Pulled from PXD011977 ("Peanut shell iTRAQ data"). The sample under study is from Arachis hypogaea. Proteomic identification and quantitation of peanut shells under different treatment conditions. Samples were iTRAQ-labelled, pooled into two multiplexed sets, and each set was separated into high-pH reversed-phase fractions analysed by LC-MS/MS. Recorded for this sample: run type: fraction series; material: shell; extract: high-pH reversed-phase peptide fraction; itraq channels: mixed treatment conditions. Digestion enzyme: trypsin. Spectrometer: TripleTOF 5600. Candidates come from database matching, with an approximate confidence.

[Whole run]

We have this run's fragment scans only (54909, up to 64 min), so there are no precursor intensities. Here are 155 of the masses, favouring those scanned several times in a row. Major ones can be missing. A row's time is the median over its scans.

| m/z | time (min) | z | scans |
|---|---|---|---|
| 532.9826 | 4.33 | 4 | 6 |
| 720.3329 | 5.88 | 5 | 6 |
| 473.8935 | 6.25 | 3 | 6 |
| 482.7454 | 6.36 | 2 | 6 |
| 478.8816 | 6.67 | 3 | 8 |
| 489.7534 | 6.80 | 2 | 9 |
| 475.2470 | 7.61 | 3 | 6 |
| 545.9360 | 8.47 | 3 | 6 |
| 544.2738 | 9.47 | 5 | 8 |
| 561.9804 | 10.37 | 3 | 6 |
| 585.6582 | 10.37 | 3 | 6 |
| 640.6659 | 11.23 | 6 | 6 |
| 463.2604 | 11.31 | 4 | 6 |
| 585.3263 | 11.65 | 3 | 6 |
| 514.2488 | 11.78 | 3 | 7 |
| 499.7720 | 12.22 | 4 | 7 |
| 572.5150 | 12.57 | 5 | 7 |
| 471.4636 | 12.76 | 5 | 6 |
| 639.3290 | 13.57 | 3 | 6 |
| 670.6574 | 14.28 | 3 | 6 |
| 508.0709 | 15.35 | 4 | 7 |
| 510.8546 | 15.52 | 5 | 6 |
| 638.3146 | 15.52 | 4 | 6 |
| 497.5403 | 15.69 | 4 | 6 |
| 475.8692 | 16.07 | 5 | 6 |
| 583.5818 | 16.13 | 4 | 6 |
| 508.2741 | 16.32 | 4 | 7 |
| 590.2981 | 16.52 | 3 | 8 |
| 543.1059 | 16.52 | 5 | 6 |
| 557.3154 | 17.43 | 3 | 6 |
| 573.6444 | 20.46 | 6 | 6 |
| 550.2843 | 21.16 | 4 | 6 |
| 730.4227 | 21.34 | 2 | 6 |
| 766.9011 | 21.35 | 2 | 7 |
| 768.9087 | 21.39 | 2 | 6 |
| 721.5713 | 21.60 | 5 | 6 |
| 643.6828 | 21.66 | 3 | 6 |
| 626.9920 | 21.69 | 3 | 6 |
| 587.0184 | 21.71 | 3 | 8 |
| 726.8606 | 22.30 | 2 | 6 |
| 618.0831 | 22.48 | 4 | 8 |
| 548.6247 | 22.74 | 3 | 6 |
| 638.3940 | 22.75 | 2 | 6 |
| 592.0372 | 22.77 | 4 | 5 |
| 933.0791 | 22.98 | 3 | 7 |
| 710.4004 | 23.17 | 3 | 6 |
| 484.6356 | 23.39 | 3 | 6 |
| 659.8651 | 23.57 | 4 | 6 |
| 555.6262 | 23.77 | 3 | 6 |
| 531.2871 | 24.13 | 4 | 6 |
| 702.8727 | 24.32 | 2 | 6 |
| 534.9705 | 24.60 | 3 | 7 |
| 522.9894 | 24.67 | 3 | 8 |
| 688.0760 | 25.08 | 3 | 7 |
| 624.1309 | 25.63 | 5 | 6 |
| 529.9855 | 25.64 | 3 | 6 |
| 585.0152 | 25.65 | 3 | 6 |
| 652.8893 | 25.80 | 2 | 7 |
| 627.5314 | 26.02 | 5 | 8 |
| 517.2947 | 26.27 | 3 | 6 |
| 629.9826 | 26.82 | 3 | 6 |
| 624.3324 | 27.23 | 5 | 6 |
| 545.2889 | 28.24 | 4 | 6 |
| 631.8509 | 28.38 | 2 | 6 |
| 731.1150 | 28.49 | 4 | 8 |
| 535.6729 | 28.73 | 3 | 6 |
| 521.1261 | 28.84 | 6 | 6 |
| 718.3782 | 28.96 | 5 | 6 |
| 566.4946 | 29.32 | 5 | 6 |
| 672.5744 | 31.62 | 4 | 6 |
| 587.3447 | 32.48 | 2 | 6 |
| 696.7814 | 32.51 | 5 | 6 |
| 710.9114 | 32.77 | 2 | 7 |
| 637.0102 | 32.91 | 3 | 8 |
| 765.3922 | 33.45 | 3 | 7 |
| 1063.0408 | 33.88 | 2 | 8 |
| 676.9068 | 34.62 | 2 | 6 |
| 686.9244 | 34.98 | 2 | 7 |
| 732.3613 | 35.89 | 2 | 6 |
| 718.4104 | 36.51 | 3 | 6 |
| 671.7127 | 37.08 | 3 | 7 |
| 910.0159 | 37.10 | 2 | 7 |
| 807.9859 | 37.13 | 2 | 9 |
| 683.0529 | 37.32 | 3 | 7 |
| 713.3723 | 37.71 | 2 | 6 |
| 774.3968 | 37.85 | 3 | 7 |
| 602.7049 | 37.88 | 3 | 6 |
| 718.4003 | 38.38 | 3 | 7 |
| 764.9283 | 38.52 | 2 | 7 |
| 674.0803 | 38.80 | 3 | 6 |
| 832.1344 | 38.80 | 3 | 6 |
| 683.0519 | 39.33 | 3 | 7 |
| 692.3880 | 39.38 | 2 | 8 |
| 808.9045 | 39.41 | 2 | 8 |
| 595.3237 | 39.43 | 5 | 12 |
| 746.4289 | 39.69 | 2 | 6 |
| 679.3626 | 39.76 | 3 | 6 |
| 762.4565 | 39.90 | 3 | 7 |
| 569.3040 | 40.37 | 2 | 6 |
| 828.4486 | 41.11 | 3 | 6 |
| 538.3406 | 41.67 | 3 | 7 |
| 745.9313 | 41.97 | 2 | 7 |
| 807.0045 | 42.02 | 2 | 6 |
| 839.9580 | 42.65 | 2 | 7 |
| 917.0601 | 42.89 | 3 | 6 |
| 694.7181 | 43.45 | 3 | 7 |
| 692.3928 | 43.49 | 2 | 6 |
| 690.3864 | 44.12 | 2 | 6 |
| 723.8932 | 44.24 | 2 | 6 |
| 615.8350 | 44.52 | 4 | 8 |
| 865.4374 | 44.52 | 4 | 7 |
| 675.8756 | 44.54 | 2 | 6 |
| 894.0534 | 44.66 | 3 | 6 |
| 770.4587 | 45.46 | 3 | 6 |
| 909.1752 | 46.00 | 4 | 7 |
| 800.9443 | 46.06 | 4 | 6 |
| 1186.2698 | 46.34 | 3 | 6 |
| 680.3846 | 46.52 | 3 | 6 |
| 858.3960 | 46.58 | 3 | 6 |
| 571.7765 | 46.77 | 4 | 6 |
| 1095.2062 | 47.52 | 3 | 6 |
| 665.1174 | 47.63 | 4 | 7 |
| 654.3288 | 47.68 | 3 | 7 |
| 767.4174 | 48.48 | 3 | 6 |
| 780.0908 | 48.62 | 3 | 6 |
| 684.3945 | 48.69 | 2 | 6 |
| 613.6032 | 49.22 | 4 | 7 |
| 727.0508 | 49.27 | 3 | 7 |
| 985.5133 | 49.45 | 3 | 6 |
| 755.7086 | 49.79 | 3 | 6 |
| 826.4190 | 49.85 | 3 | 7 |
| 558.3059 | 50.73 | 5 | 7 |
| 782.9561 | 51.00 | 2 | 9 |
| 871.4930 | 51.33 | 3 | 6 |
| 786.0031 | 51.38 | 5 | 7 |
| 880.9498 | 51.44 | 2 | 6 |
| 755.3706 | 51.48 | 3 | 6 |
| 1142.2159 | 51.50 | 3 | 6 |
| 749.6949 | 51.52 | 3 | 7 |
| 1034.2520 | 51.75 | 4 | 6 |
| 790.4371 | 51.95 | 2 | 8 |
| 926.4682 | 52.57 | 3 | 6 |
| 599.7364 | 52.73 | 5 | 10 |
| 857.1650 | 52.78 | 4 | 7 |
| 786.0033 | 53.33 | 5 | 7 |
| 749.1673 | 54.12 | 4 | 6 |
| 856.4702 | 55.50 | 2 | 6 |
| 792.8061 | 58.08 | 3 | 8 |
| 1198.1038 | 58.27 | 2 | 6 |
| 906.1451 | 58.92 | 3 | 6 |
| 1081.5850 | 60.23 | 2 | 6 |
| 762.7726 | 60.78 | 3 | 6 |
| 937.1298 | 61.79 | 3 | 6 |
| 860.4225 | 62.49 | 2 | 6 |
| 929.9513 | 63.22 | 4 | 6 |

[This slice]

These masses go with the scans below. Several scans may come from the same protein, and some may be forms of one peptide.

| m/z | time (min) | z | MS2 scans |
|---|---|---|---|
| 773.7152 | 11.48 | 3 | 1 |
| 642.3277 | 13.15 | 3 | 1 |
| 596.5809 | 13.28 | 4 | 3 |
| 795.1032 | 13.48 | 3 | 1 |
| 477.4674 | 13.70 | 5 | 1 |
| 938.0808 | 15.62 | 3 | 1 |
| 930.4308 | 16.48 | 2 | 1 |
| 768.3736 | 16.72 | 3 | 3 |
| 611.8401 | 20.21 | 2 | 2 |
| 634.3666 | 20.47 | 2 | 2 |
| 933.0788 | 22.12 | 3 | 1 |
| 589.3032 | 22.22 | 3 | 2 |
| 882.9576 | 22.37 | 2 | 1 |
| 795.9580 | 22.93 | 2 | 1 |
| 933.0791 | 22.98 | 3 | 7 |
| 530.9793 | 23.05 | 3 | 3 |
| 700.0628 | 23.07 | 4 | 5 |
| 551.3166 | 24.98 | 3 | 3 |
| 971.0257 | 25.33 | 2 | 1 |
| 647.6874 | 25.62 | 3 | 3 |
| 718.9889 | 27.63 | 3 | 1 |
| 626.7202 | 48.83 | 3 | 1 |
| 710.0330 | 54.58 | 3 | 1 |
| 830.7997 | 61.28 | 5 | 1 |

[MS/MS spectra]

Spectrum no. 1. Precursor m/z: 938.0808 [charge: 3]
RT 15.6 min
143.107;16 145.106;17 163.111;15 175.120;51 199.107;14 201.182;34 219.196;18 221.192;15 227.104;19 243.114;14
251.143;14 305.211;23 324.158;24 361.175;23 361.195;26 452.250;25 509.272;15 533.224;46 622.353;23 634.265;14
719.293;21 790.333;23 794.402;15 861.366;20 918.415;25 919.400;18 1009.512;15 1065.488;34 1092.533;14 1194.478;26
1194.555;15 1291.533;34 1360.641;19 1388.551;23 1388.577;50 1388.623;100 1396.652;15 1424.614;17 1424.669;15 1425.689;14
Best match: [iTRAQ8plex]-M[Oxidation]GLGNSETQGEPPEFGAAADGDADR, 0.90
Peak annotations: 175.12 [y1], 199.11 [EP-CO internal], 227.10 [EP internal], 305.21 [tag ion], 324.16 [EPP internal], 452.25 [b1], 509.27 [b2], 533.22 [y5], 622.35 [b3], 719.29 [y7], 790.33 [y8], 861.37 [y9], 1009.51 [b7], 1092.53 [b8-H2O], 1291.53 [y13], 1388.62 [y14], 1424.67 [b11]

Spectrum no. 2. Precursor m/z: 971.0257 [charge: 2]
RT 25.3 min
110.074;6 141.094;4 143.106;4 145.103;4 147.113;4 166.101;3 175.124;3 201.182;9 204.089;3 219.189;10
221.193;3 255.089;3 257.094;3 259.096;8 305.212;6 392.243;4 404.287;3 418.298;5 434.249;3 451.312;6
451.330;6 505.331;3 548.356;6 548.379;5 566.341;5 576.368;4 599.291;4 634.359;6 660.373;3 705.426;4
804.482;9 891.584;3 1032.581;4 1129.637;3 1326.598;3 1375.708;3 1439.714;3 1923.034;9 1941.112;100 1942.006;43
Best match: [iTRAQ8plex]-SIEAVVEVEDDK[iTRAQ8plex], 0.90
Peak annotations: 305.21 [tag ion], 392.24 [b1], 451.31 [y1], 505.33 [b2], 566.34 [y2], 634.36 [b3], 804.48 [b5], 1032.58 [b7], 1375.71 [b10]

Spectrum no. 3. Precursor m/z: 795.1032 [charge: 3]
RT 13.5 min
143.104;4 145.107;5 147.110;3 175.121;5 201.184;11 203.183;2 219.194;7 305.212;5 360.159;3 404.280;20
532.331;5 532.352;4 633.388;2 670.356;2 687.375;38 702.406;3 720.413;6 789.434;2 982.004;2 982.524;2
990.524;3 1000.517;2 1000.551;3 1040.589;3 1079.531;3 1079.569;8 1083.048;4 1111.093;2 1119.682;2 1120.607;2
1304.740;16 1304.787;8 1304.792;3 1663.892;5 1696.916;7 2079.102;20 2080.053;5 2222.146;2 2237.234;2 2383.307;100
Best match: [iTRAQ8plex]-VQTSPFDGQK[iTRAQ8plex]PGTSGLR, 0.99
Peak annotations: 175.12 [y1], 305.21 [tag ion], 404.28 [b1], 532.33 [b2], 633.39 [b3], 670.36 [y7-NH3], 687.38 [y7], 702.41 [b4-H2O], 720.41 [b4], 789.43 [p-NH3+++], 982.00 [y16-NH3++], 990.52 [y16++], 1079.57 [b7], 1119.68 [y8], 1304.74 [y10], 1663.89 [y13], 1696.92 [b10], 2079.10 [b15-NH3], 2383.31 [p]

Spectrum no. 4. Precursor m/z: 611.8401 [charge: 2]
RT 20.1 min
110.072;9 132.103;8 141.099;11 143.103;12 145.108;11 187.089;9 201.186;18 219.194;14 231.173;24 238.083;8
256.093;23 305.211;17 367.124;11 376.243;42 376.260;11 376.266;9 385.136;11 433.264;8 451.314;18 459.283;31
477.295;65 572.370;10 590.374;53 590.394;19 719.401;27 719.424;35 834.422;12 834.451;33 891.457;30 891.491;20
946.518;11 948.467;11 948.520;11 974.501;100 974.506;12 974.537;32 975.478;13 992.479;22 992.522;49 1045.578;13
Best match: [iTRAQ8plex]-ATIEDGTVI, 0.99
Peak annotations: 132.10 [y1], 231.17 [y2], 305.21 [tag ion], 376.24 [b1], 459.28 [b2-H2O], 477.30 [b2], 572.37 [b3-H2O], 590.37 [b3], 719.42 [b4], 834.45 [b5], 891.46 [b6], 974.51 [b7-H2O], 992.52 [b7]

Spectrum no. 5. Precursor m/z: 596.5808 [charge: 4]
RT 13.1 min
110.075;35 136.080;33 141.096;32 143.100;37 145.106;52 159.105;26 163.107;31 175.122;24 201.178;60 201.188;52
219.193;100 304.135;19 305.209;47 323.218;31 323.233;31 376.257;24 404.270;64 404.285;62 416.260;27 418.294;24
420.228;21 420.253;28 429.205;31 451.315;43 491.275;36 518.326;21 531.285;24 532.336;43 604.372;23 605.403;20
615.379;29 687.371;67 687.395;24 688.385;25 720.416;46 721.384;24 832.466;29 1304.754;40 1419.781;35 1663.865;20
The same neutral mass as scan 3, in a different charge state and at about the same time. The peaks in common include scan 3's b1, b2, b4, y1, y7 and y10.
Best match: [iTRAQ8plex]-VQTSPFDGQK[iTRAQ8plex]PGTSGLR, 0.90
Peak annotations: 175.12 [y1], 305.21 [tag ion], 404.29 [b1], 532.34 [b2], 605.40 [a3], 615.38 [b3-H2O], 687.37 [y7], 720.42 [b4], 832.47 [y13++], 1304.75 [y10], 1419.78 [y11]

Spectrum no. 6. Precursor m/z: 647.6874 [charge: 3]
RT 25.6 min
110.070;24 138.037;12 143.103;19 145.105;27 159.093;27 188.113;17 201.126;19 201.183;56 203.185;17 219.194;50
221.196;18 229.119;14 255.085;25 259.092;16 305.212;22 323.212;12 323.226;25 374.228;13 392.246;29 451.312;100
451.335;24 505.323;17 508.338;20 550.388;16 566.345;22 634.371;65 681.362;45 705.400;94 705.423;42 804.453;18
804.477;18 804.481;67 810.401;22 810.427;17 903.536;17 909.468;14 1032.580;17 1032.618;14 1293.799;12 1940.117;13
Same neutral mass as scan 2, at another charge and at about the same time. Recurring here: scan 2's b1, b2, b3, b5, b7, y1 and y2.
Best match: [iTRAQ8plex]-SIEAVVEVEDDK[iTRAQ8plex], 0.99
Peak annotations: 305.21 [tag ion], 392.25 [b1], 451.31 [y1], 505.32 [b2], 566.35 [y2], 634.37 [b3], 681.36 [y3], 705.40 [b4], 804.48 [b5], 810.43 [y4], 903.54 [b6], 909.47 [y5], 1032.58 [b7]

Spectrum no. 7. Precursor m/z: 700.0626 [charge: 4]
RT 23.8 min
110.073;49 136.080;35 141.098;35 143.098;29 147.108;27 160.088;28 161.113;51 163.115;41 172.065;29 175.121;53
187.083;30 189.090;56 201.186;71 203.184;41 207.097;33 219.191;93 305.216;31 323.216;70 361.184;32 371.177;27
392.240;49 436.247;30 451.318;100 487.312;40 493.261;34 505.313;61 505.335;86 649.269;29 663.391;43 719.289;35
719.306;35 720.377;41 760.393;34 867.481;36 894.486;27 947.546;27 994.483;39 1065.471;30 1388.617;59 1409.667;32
Against scan 1, the neutral mass is about 15.00 Da lighter. Recurring here: scan 1's y1, y7 and y14. Shifted by that mass: that scan's b11 to 1409.67.
Best match: [iTRAQ8plex]-MGLGN[Deamidated]SETQGEPPEFGAAADGDADR, 0.65 or [iTRAQ8plex]-MGLGNSETQGEPPEFGAAADGDADR picked at isotope +1, 0.10 or [iTRAQ8plex]-MGLGNSETQ[Deamidated]GEPPEFGAAADGDADR, 0.05
Peak annotations (top candidate): 175.12 [y1], 305.22 [tag ion], 361.18 [y3], 436.25 [b1], 663.39 [b4], 719.29 [y7], 760.39 [b5-H2O], 994.48 [b7], 1065.47 [y11], 1388.62 [y14], 1409.67 [b11]

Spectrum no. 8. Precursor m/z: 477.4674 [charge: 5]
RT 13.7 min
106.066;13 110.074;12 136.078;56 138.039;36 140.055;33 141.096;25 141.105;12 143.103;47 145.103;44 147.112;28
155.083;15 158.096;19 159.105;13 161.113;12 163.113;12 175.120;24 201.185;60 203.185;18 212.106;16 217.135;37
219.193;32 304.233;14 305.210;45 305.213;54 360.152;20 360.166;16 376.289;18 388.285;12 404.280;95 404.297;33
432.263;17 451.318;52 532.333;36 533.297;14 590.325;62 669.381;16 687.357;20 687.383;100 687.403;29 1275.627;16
Same neutral mass as scan 5, at another charge. Shared peaks include scan 5's b1, b2, y1 and y7.
Best match: [iTRAQ8plex]-VQTSPFDGQK[iTRAQ8plex]PGTSGLR, 0.90
Peak annotations: 175.12 [y1], 305.21 [tag ion], 360.15 [PFD internal], 376.29 [a1], 404.28 [b1], 432.26 [y4], 532.33 [b2], 533.30 [y5], 590.33 [y6], 669.38 [y7-H2O], 687.38 [y7]

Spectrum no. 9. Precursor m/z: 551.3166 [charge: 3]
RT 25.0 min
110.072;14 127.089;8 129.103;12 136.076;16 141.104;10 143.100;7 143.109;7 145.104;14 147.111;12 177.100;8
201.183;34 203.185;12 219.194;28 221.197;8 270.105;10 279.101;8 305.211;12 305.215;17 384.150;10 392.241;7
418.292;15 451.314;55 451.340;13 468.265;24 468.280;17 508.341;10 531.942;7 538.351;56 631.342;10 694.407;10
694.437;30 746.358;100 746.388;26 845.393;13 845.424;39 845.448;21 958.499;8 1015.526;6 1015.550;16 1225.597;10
Best match: [iTRAQ8plex]-YYDVLGVSK[iTRAQ8plex], 0.99
Peak annotations: 136.08 [imm(Y)], 305.21 [tag ion], 451.31 [y1], 468.28 [b1], 538.35 [y2], 631.34 [b2], 694.44 [y4], 746.36 [b3], 845.42 [b4], 1015.55 [b6]

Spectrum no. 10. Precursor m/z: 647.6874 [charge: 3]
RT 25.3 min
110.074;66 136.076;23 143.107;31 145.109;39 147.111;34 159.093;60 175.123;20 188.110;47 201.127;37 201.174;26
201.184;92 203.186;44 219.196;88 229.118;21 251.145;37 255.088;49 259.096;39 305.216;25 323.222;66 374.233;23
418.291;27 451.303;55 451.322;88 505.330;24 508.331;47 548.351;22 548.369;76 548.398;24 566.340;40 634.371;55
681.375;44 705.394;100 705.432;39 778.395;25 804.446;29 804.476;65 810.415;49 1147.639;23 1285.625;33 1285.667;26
Same precursor as scan 6 and at about the same time. Shared peaks include scan 6's b2, b3, b4, b5, y1, y2, y3 and y4.
Best match: [iTRAQ8plex]-SIEAVVEVEDDK[iTRAQ8plex], 0.99
Peak annotations: 451.32 [y1], 505.33 [b2], 566.34 [y2], 634.37 [b3], 681.38 [y3], 705.39 [b4], 804.48 [b5], 810.42 [y4]

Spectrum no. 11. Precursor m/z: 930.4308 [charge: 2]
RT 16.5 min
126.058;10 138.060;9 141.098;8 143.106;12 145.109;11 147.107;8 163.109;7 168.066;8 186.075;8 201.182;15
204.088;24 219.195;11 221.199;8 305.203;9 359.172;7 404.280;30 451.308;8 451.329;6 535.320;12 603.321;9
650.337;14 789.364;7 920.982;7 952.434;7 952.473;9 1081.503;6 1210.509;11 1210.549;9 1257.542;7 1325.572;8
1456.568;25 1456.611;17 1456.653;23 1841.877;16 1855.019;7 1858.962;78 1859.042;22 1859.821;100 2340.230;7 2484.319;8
Best match: [iTRAQ8plex]-VMDEEYGEGGLGGSR, 0.90
Peak annotations: 359.17 [y4-NH3], 404.28 [b1], 535.32 [b2], 603.32 [y7], 650.34 [b3], 952.43 [y10], 1081.50 [y11], 1210.55 [y12], 1257.54 [b8], 1325.57 [y13], 1456.61 [y14]

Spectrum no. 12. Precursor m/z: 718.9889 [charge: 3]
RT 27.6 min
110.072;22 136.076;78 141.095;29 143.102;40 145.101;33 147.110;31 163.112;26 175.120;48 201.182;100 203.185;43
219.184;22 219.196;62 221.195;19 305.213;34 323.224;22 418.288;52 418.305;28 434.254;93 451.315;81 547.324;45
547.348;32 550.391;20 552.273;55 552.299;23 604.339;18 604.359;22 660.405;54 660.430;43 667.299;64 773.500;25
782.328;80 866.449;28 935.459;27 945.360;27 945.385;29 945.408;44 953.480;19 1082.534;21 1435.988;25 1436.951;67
Best match: [iTRAQ8plex]-LGEDFSEQYN[Deamidated]DFTER, 0.99
Peak annotations: 136.08 [imm(Y)], 175.12 [y1], 305.21 [tag ion], 418.29 [b1], 552.27 [y4], 604.36 [b3], 667.30 [y5], 782.33 [y6], 866.45 [b5], 935.46 [b6-H2O], 945.39 [y7], 953.48 [b6], 1082.53 [b7]

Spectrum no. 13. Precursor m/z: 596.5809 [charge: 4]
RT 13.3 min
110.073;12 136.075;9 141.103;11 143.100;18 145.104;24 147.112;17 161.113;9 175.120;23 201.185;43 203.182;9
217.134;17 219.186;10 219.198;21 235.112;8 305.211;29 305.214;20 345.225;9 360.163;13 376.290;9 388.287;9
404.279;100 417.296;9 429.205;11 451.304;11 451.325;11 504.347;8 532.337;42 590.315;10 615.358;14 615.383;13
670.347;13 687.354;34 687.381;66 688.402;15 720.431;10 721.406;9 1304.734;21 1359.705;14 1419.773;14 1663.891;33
Same precursor as scan 5 and at about the same time. Recurring here: scan 5's b1, b2, b4, y1, y7, y10 and y11.
Best match: [iTRAQ8plex]-VQTSPFDGQK[iTRAQ8plex]PGTSGLR, 0.99
Peak annotations: 175.12 [y1], 305.21 [tag ion], 345.23 [y3], 376.29 [a1], 404.28 [b1], 504.35 [a2], 532.34 [b2], 590.32 [y6], 615.36 [y9-H2O++], 615.38 [b3-H2O], 670.35 [y7-NH3], 687.38 [y7], 720.43 [b4], 1304.73 [y10], 1419.77 [y11], 1663.89 [y13]

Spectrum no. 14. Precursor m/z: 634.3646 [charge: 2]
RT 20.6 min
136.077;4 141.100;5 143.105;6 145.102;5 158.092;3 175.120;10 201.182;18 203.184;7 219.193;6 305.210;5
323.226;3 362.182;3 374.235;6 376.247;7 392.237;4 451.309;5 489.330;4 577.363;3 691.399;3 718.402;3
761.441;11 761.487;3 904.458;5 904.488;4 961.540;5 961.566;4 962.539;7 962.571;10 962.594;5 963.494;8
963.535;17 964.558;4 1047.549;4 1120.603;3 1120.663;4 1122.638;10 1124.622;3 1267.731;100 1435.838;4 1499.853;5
Best match: unknown

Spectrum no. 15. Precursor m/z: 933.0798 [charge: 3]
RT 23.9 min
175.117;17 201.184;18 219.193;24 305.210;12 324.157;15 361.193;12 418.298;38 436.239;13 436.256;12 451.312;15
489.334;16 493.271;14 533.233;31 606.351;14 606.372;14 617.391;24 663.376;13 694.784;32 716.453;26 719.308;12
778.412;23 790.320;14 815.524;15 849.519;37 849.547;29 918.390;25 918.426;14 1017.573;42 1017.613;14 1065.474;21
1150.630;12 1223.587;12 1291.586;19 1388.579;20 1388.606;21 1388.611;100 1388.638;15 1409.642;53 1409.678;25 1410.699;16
Compared with scan 1, the neutral mass is about 15.00 Da lighter. The peaks in common include scan 1's y1, y5, y7, y8 and y14. Shifted by that mass: that scan's b11 to 1409.64.
Best match: [iTRAQ8plex]-MGLGN[Deamidated]SETQGEPPEFGAAADGDADR, 0.95
Peak annotations: 175.12 [y1], 305.21 [tag ion], 324.16 [EPP internal], 436.26 [b1], 493.27 [b2], 533.23 [y5], 606.35 [b3], 663.38 [b4], 719.31 [y7], 778.41 [b5], 790.32 [y8], 918.39 [y10], 1065.47 [y11], 1223.59 [b9], 1388.61 [y14], 1409.64 [b11]

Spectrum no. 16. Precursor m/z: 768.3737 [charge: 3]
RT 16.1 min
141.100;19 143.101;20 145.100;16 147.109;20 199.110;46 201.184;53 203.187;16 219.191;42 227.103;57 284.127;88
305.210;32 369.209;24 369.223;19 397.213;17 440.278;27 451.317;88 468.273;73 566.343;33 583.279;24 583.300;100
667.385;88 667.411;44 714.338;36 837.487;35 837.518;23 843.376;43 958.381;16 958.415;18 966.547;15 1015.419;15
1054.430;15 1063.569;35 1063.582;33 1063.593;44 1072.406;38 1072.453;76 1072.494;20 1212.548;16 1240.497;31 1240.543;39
Best match: [iTRAQ8plex]-YN[Deamidated]MEN[Deamidated]GGPAPEGITDK[iTRAQ8plex], 0.99
Peak annotations: 227.10 [PE internal], 305.21 [tag ion], 440.28 [a1], 451.32 [y1], 468.27 [b1], 566.34 [y2], 583.30 [b2], 667.39 [y3], 714.34 [b3], 837.49 [y5], 843.38 [b4], 958.42 [b5], 966.55 [y6], 1015.42 [b6], 1054.43 [b7-H2O], 1063.59 [y7], 1072.45 [b7], 1212.55 [a9], 1240.54 [b9]

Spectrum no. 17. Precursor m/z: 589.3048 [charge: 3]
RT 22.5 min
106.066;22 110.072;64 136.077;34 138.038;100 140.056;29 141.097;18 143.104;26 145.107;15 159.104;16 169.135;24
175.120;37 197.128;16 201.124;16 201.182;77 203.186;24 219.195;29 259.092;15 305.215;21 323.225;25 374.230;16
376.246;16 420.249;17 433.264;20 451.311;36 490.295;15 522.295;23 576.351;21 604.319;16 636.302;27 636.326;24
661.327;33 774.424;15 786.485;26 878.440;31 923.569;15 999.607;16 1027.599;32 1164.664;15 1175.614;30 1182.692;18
Best match: [iTRAQ8plex]-ESDIELIGAETQR picked at isotope +1, 0.50
Peak annotations: 175.12 [y1], 305.22 [tag ion], 636.33 [b3], 661.33 [y6], 774.42 [y7], 878.44 [b5]

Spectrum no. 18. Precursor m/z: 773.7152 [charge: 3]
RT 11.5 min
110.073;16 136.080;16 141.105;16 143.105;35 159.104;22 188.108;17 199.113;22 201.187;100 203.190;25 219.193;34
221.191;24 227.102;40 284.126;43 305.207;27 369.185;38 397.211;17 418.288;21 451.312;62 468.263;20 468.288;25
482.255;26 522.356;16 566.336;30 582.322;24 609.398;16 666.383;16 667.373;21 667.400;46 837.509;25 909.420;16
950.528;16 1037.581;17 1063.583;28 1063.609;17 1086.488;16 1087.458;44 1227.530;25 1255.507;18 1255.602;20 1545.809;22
Best match: [iTRAQ8plex]-YNM[Oxidation]EN[Deamidated]GGPAPEGITDK[iTRAQ8plex] picked at isotope +1, 0.45 or [iTRAQ8plex]-YNM[Oxidation]ENGGPAPEGITDK[iTRAQ8plex] picked at isotope +2, 0.35
Deamidation and a 13C precursor both add about 1 Da.
Peak annotations (top candidate): 451.31 [y1], 468.26 [b1], 566.34 [y2], 582.32 [b2], 667.40 [y3], 837.51 [y5], 909.42 [b5-CH4SO], 1063.58 [y7], 1087.46 [b7]

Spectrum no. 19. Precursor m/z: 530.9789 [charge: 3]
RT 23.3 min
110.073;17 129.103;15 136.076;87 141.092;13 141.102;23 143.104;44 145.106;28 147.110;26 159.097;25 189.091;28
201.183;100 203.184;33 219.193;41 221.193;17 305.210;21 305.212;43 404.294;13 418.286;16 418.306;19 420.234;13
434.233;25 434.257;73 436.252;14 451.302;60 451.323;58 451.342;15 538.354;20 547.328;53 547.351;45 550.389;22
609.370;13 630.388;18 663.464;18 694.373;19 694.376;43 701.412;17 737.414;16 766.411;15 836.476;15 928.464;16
Best match: [iTRAQ8plex]-ELM[Oxidation]AYLVK[iTRAQ8plex], 0.99
Peak annotations: 136.08 [imm(Y)], 305.21 [tag ion], 434.26 [b1], 451.32 [y1], 550.39 [y2], 663.46 [y3], 694.38 [b3], 701.41 [b4-CH4SO], 928.46 [b5]

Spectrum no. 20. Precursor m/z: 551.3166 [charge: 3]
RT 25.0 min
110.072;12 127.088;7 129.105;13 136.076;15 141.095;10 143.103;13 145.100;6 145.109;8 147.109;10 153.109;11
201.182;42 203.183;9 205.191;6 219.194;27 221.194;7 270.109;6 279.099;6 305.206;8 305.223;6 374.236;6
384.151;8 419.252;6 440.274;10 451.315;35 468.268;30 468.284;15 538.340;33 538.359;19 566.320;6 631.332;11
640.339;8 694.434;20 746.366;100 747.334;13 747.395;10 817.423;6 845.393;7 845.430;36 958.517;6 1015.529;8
Same precursor as scan 9 and at about the same time. The peaks in common include that scan's b1, b2, b3, b4, b6, y1, y2 and y4.
Best match: [iTRAQ8plex]-YYDVLGVSK[iTRAQ8plex], 0.99
Peak annotations: 136.08 [imm(Y)], 440.27 [a1], 451.32 [y1], 468.27 [b1], 538.36 [y2], 631.33 [b2], 694.43 [y4], 746.37 [b3], 845.43 [b4], 958.52 [b5], 1015.53 [b6]

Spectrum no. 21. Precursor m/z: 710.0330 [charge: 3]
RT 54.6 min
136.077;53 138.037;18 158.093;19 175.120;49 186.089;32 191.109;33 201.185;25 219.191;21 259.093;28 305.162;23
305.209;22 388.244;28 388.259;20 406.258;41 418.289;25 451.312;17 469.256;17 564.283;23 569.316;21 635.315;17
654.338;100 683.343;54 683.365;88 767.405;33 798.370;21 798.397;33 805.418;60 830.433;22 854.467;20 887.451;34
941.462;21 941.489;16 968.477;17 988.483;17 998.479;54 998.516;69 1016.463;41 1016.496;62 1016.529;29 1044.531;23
Best match: [iTRAQ8plex]-TYNFGELGSSLGQFFR picked at isotope +1, 0.90
Peak annotations: 136.08 [imm(Y)], 158.09 [y1-NH3], 175.12 [y1], 186.09 [GQ internal], 305.16 [y2-NH3], 406.26 [b1], 469.26 [y3], 569.32 [b2], 654.34 [y5], 683.37 [b3], 767.41 [y6], 830.43 [b4], 854.47 [y7], 887.45 [b5], 941.49 [y8], 998.48 [b6-H2O], 998.52 [y9], 1016.50 [b6]

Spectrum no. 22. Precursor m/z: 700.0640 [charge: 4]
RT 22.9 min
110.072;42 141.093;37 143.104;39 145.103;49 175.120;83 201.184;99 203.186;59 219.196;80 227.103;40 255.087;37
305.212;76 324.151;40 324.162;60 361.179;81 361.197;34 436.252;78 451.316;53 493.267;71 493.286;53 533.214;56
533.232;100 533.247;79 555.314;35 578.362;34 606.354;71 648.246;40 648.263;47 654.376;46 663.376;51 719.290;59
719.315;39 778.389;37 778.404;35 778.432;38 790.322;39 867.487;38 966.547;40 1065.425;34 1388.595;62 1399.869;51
Same neutral mass as scan 15, at another charge. Recurring here: that scan's b2, b3, b4, b5, y1, y5, y8 and y14.
Best match: [iTRAQ8plex]-MGLGN[Deamidated]SETQGEPPEFGAAADGDADR, 0.65 or [iTRAQ8plex]-MGLGNSETQGEPPEFGAAADGDADR picked at isotope +1, 0.30
Deamidation and a 13C precursor both add about 1 Da.
Peak annotations (top candidate): 175.12 [y1], 305.21 [tag ion], 324.15 [EPP internal], 361.18 [y3], 436.25 [b1], 493.27 [b2], 533.23 [y5], 578.36 [a3], 606.35 [b3], 648.26 [y6], 663.38 [b4], 719.29 [y7], 778.40 [b5], 790.32 [y8], 1388.60 [y14]

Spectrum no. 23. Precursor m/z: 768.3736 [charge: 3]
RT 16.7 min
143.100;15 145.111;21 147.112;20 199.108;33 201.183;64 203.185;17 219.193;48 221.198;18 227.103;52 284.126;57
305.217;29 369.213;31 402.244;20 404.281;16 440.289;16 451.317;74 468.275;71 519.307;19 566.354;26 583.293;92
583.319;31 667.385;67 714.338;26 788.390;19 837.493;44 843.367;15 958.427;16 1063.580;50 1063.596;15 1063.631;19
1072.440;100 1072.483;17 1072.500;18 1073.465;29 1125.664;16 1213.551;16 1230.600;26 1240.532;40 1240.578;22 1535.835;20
Same precursor as scan 16. Recurring here: scan 16's b5, b7, b9, y1, y2, y3, y5 and y7.
Best match: [iTRAQ8plex]-YN[Deamidated]MEN[Deamidated]GGPAPEGITDK[iTRAQ8plex], 0.99
Peak annotations: 199.11 [PE-CO internal], 227.10 [PE internal], 440.29 [a1], 451.32 [y1], 468.28 [b1], 566.35 [y2], 583.29 [b2], 667.39 [y3], 714.34 [b3], 837.49 [y5], 843.37 [b4], 958.43 [b5], 1063.60 [y7], 1072.44 [b7], 1240.53 [b9]

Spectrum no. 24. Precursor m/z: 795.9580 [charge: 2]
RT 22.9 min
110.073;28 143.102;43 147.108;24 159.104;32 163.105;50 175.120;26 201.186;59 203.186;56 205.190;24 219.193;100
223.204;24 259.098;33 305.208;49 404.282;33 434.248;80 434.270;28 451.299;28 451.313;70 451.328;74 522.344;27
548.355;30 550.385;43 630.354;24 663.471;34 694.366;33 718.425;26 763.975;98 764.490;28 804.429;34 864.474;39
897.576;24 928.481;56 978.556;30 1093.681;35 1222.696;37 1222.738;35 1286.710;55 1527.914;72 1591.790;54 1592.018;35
The same neutral mass as scan 19, at another charge and at about the same time. Shared peaks include that scan's b1, b3, b5, y1, y2 and y3.
Best match: [iTRAQ8plex]-ELM[Oxidation]AYLVK[iTRAQ8plex], 0.99
Peak annotations: 434.25 [b1], 451.31 [y1], 550.39 [y2], 663.47 [y3], 694.37 [b3], 763.98 [p-CH4SO++], 864.47 [b5-CH4SO], 897.58 [y5], 928.48 [b5]

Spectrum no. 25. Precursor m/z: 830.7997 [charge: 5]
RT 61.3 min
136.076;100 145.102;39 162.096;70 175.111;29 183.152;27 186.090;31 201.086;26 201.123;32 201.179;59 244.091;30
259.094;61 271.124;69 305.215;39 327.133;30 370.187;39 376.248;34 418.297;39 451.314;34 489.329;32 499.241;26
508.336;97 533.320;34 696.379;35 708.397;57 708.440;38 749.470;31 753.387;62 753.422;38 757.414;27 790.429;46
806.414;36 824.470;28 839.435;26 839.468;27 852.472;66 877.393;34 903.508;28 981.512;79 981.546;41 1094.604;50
Best match: [iTRAQ8plex]-LDYGVELQDTVMMGADYYQTEAEIASLMAEGK[iTRAQ8plex], 0.90
Peak annotations: 136.08 [imm(Y)], 244.09 [GAD internal], 418.30 [b1], 451.31 [y1], 508.34 [y2], 533.32 [b2], 696.38 [b3], 753.42 [b4], 839.47 [y5], 852.47 [b5], 981.51 [b6], 1094.60 [b7]

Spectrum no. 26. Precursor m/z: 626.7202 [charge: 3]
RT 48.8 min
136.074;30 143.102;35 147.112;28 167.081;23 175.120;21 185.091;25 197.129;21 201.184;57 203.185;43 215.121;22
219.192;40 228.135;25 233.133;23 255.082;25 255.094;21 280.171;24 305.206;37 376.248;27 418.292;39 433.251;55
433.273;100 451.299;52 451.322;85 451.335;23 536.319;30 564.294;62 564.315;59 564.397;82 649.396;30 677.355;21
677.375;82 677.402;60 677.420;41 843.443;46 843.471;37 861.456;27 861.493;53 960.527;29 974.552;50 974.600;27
Best match: [iTRAQ8plex]-QMLPSIVQLLK[iTRAQ8plex], 0.99
Peak annotations: 433.27 [b1], 451.32 [y1], 536.32 [a2], 564.32 [b2], 564.40 [y2], 649.40 [a3], 677.40 [b3], 843.47 [b5-H2O], 861.49 [b5]

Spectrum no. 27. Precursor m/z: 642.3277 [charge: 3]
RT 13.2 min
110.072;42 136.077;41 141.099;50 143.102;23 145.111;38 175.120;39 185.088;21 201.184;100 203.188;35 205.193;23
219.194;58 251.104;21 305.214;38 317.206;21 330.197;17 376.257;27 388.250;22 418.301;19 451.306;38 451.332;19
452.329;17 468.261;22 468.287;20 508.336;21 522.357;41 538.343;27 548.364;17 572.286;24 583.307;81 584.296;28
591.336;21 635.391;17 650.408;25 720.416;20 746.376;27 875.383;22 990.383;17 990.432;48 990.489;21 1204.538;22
Best match: [iTRAQ8plex]-YDYEN[Deamidated]VDAGAAK[iTRAQ8plex], 0.95
Peak annotations: 136.08 [imm(Y)], 305.21 [tag ion], 522.36 [y2], 583.31 [b2], 650.41 [y4], 746.38 [b3], 990.43 [b5], 1204.54 [b7]

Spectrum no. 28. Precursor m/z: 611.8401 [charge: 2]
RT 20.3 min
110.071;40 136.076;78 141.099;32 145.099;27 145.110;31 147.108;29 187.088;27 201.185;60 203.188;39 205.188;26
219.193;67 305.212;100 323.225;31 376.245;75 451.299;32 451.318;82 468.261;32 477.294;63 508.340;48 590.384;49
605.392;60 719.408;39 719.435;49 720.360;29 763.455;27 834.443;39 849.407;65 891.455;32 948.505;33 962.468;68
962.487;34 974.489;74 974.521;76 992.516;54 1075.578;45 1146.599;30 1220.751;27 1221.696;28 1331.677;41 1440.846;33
Same precursor as scan 4 and at about the same time. Recurring here: that scan's b1, b2, b3, b4, b5, b6 and b7.
Best match: [iTRAQ8plex]-ATIEDGTVI, 0.99
Peak annotations: 305.21 [tag ion], 376.25 [b1], 477.29 [b2], 590.38 [b3], 719.44 [b4], 834.44 [b5], 891.46 [b6], 974.52 [b7-H2O], 992.52 [b7]

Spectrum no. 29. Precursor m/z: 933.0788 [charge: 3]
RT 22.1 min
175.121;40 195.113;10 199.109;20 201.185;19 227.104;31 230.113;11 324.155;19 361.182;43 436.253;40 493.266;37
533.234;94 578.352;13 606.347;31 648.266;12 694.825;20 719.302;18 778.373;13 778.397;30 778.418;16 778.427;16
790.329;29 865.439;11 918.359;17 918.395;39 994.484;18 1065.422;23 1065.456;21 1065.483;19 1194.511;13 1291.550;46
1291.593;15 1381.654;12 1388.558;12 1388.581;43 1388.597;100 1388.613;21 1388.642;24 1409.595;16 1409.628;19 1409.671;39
The same precursor as scan 15, but 2 min earlier. Shared peaks include scan 15's b11, y1, y5, y7, y8, y10, y11 and y14.
Best match: [iTRAQ8plex]-MGLGN[Deamidated]SETQGEPPEFGAAADGDADR, 0.95
Peak annotations: 175.12 [y1], 195.11 [PP internal], 199.11 [EP-CO internal], 227.10 [EP internal], 230.11 [TQ internal], 324.16 [EPP internal], 361.18 [y3], 436.25 [b1], 493.27 [b2], 533.23 [y5], 578.35 [a3], 606.35 [b3], 648.27 [y6], 719.30 [y7], 778.40 [b5], 790.33 [y8], 865.44 [b6], 918.40 [y10], 994.48 [b7], 1065.46 [y11], 1194.51 [y12], 1291.55 [y13], 1381.65 [a11], 1388.61 [y14], 1409.67 [b11]

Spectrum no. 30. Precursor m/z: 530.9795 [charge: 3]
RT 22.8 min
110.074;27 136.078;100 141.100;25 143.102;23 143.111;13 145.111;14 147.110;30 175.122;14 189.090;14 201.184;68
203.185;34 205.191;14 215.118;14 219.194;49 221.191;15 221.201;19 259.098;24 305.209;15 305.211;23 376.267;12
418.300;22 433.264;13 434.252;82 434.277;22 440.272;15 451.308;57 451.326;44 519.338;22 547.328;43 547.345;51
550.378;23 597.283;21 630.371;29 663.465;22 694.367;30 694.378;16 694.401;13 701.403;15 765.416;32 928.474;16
The same precursor as scan 19. Shared peaks include scan 19's b1, b3, b5, y1, y2 and y3.
Best match: [iTRAQ8plex]-ELM[Oxidation]AYLVK[iTRAQ8plex], 0.99
Peak annotations: 136.08 [imm(Y)], 305.21 [tag ion], 434.25 [b1], 451.33 [y1], 519.34 [a2], 547.35 [b2], 550.38 [y2], 663.47 [y3], 694.38 [b3], 765.42 [b4], 928.47 [b5]

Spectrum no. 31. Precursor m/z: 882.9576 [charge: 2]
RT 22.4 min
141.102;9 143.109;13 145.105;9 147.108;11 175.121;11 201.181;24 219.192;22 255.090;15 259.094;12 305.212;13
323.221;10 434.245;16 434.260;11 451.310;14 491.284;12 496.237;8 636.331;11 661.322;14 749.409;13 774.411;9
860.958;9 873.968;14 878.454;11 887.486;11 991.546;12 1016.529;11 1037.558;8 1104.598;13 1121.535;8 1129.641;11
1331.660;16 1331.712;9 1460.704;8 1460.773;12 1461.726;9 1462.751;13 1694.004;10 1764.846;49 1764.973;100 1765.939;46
Best match: [iTRAQ8plex]-ESDIELIGAETQR, 0.99
Peak annotations: 175.12 [y1], 305.21 [tag ion], 434.26 [b1], 661.32 [y6], 749.41 [b4], 774.41 [y7], 873.97 [p-H2O++], 878.45 [b5], 887.49 [y8], 1016.53 [y9], 1104.60 [b7], 1129.64 [y10], 1331.66 [y12], 1462.75 [b11]

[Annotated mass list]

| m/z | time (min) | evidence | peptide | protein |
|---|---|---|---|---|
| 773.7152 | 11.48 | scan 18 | [iTRAQ8plex]-YNM[Oxidation]EN[Deamidated]GGPAPEGITDK[iTRAQ8plex] picked at isotope +1 (only a guess) | phosphoglucomutase (alpha-D-glucose-1,6-bisphosphate-dependent) (A0A444Z2W0), if the peptide is right |
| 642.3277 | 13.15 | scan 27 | [iTRAQ8plex]-YDYEN[Deamidated]VDAGAAK[iTRAQ8plex] | phosphoglucomutase (alpha-D-glucose-1,6-bisphosphate-dependent) (A0A444Z2W0) |
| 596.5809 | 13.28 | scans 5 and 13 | [iTRAQ8plex]-VQTSPFDGQK[iTRAQ8plex]PGTSGLR | phosphoglucomutase (alpha-D-glucose-1,6-bisphosphate-dependent) (A0A444Z2W0) |
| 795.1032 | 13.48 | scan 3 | [iTRAQ8plex]-VQTSPFDGQK[iTRAQ8plex]PGTSGLR | phosphoglucomutase (alpha-D-glucose-1,6-bisphosphate-dependent) (A0A444Z2W0) |
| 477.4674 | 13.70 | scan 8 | [iTRAQ8plex]-VQTSPFDGQK[iTRAQ8plex]PGTSGLR | phosphoglucomutase (alpha-D-glucose-1,6-bisphosphate-dependent) (A0A444Z2W0) |
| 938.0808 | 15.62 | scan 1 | [iTRAQ8plex]-M[Oxidation]GLGNSETQGEPPEFGAAADGDADR | phosphoglucomutase (alpha-D-glucose-1,6-bisphosphate-dependent) (A0A444Z2W0) |
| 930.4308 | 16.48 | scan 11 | [iTRAQ8plex]-VMDEEYGEGGLGGSR | Uncharacterized protein (A0A444ZY81) |
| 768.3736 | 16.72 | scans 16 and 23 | [iTRAQ8plex]-YN[Deamidated]MEN[Deamidated]GGPAPEGITDK[iTRAQ8plex] | phosphoglucomutase (alpha-D-glucose-1,6-bisphosphate-dependent) (A0A444Z2W0) |
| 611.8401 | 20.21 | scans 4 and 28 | [iTRAQ8plex]-ATIEDGTVI | Glucose-1-phosphate adenylyltransferase (A0A445E3G2) |
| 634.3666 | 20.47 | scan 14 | unlabelled | - |
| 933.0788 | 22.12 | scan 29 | [iTRAQ8plex]-MGLGN[Deamidated]SETQGEPPEFGAAADGDADR | phosphoglucomutase (alpha-D-glucose-1,6-bisphosphate-dependent) (A0A444Z2W0) |
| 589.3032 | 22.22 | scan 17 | [iTRAQ8plex]-ESDIELIGAETQR picked at isotope +1 (only a guess) | Uncharacterized protein (A0A444ZY81), if the peptide is right |
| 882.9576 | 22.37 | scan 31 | [iTRAQ8plex]-ESDIELIGAETQR | Uncharacterized protein (A0A444ZY81) |
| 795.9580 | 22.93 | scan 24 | [iTRAQ8plex]-ELM[Oxidation]AYLVK[iTRAQ8plex] | phosphoglucomutase (alpha-D-glucose-1,6-bisphosphate-dependent) (A0A444Z2W0) |
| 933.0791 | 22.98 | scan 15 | [iTRAQ8plex]-MGLGN[Deamidated]SETQGEPPEFGAAADGDADR | phosphoglucomutase (alpha-D-glucose-1,6-bisphosphate-dependent) (A0A444Z2W0) |
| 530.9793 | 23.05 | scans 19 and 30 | [iTRAQ8plex]-ELM[Oxidation]AYLVK[iTRAQ8plex] | phosphoglucomutase (alpha-D-glucose-1,6-bisphosphate-dependent) (A0A444Z2W0) |
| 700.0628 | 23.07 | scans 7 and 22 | [iTRAQ8plex]-MGLGN[Deamidated]SETQGEPPEFGAAADGDADR (uncertain) | phosphoglucomutase (alpha-D-glucose-1,6-bisphosphate-dependent) (A0A444Z2W0) |
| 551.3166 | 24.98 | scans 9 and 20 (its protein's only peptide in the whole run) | [iTRAQ8plex]-YYDVLGVSK[iTRAQ8plex] | Uncharacterized protein (A0A445EH67) (rests on one peptide) |
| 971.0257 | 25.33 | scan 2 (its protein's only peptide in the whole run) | [iTRAQ8plex]-SIEAVVEVEDDK[iTRAQ8plex] | Mce/MlaD domain-containing protein (A0A445C4C4) (rests on one peptide) |
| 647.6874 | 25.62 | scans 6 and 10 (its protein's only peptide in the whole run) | [iTRAQ8plex]-SIEAVVEVEDDK[iTRAQ8plex] | Mce/MlaD domain-containing protein (A0A445C4C4) (rests on one peptide) |
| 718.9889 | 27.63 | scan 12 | [iTRAQ8plex]-LGEDFSEQYN[Deamidated]DFTER | Apoptosis inhibitor 5 (A0A445DQT5) |
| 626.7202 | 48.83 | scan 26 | [iTRAQ8plex]-QMLPSIVQLLK[iTRAQ8plex] | Apoptosis inhibitor 5 (A0A445DQT5) |
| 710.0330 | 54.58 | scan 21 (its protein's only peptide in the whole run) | [iTRAQ8plex]-TYNFGELGSSLGQFFR picked at isotope +1 | Alpha-1,3-mannosyl-glycoprotein 2-beta-N-acetylglucosaminyltransferase (A0A445EWX8) (rests on one peptide) |
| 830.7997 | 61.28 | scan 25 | [iTRAQ8plex]-LDYGVELQDTVMMGADYYQTEAEIASLMAEGK[iTRAQ8plex] | a variant or close relative of Glucose-1-phosphate adenylyltransferase (A0A445E3G2) |

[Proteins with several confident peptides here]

- Scans 1, 3, 5, 8, 13, 15, 16, 19, 22, 23, 24, 27, 29 and 30: 5 peptides of phosphoglucomutase (alpha-D-glucose-1,6-bisphosphate-dependent) (Ahy_A05g022320, A0A444Z2W0). These scans cover residues 9-25, 138-153, 281-305 and 447-466 of its 582 residues. Scans 7 and 18 may belong here too.
- Scans 4, 25 and 28: 2 peptides of Glucose-1-phosphate adenylyltransferase (Ahy_A03g016516, A0A445E3G2) or of its close relatives.
- Scans 11 and 31: 2 peptides of Uncharacterized protein (Ahy_B03g063835, A0A444ZY81). These scans cover residues 15-27 and 729-743 of its 963 residues. Scan 17 may belong here too.
- Scans 12 and 26: 2 peptides of Apoptosis inhibitor 5 (Ahy_A03g011478, A0A445DQT5). These scans cover residues 317-327 and 379-393 of its 559 residues.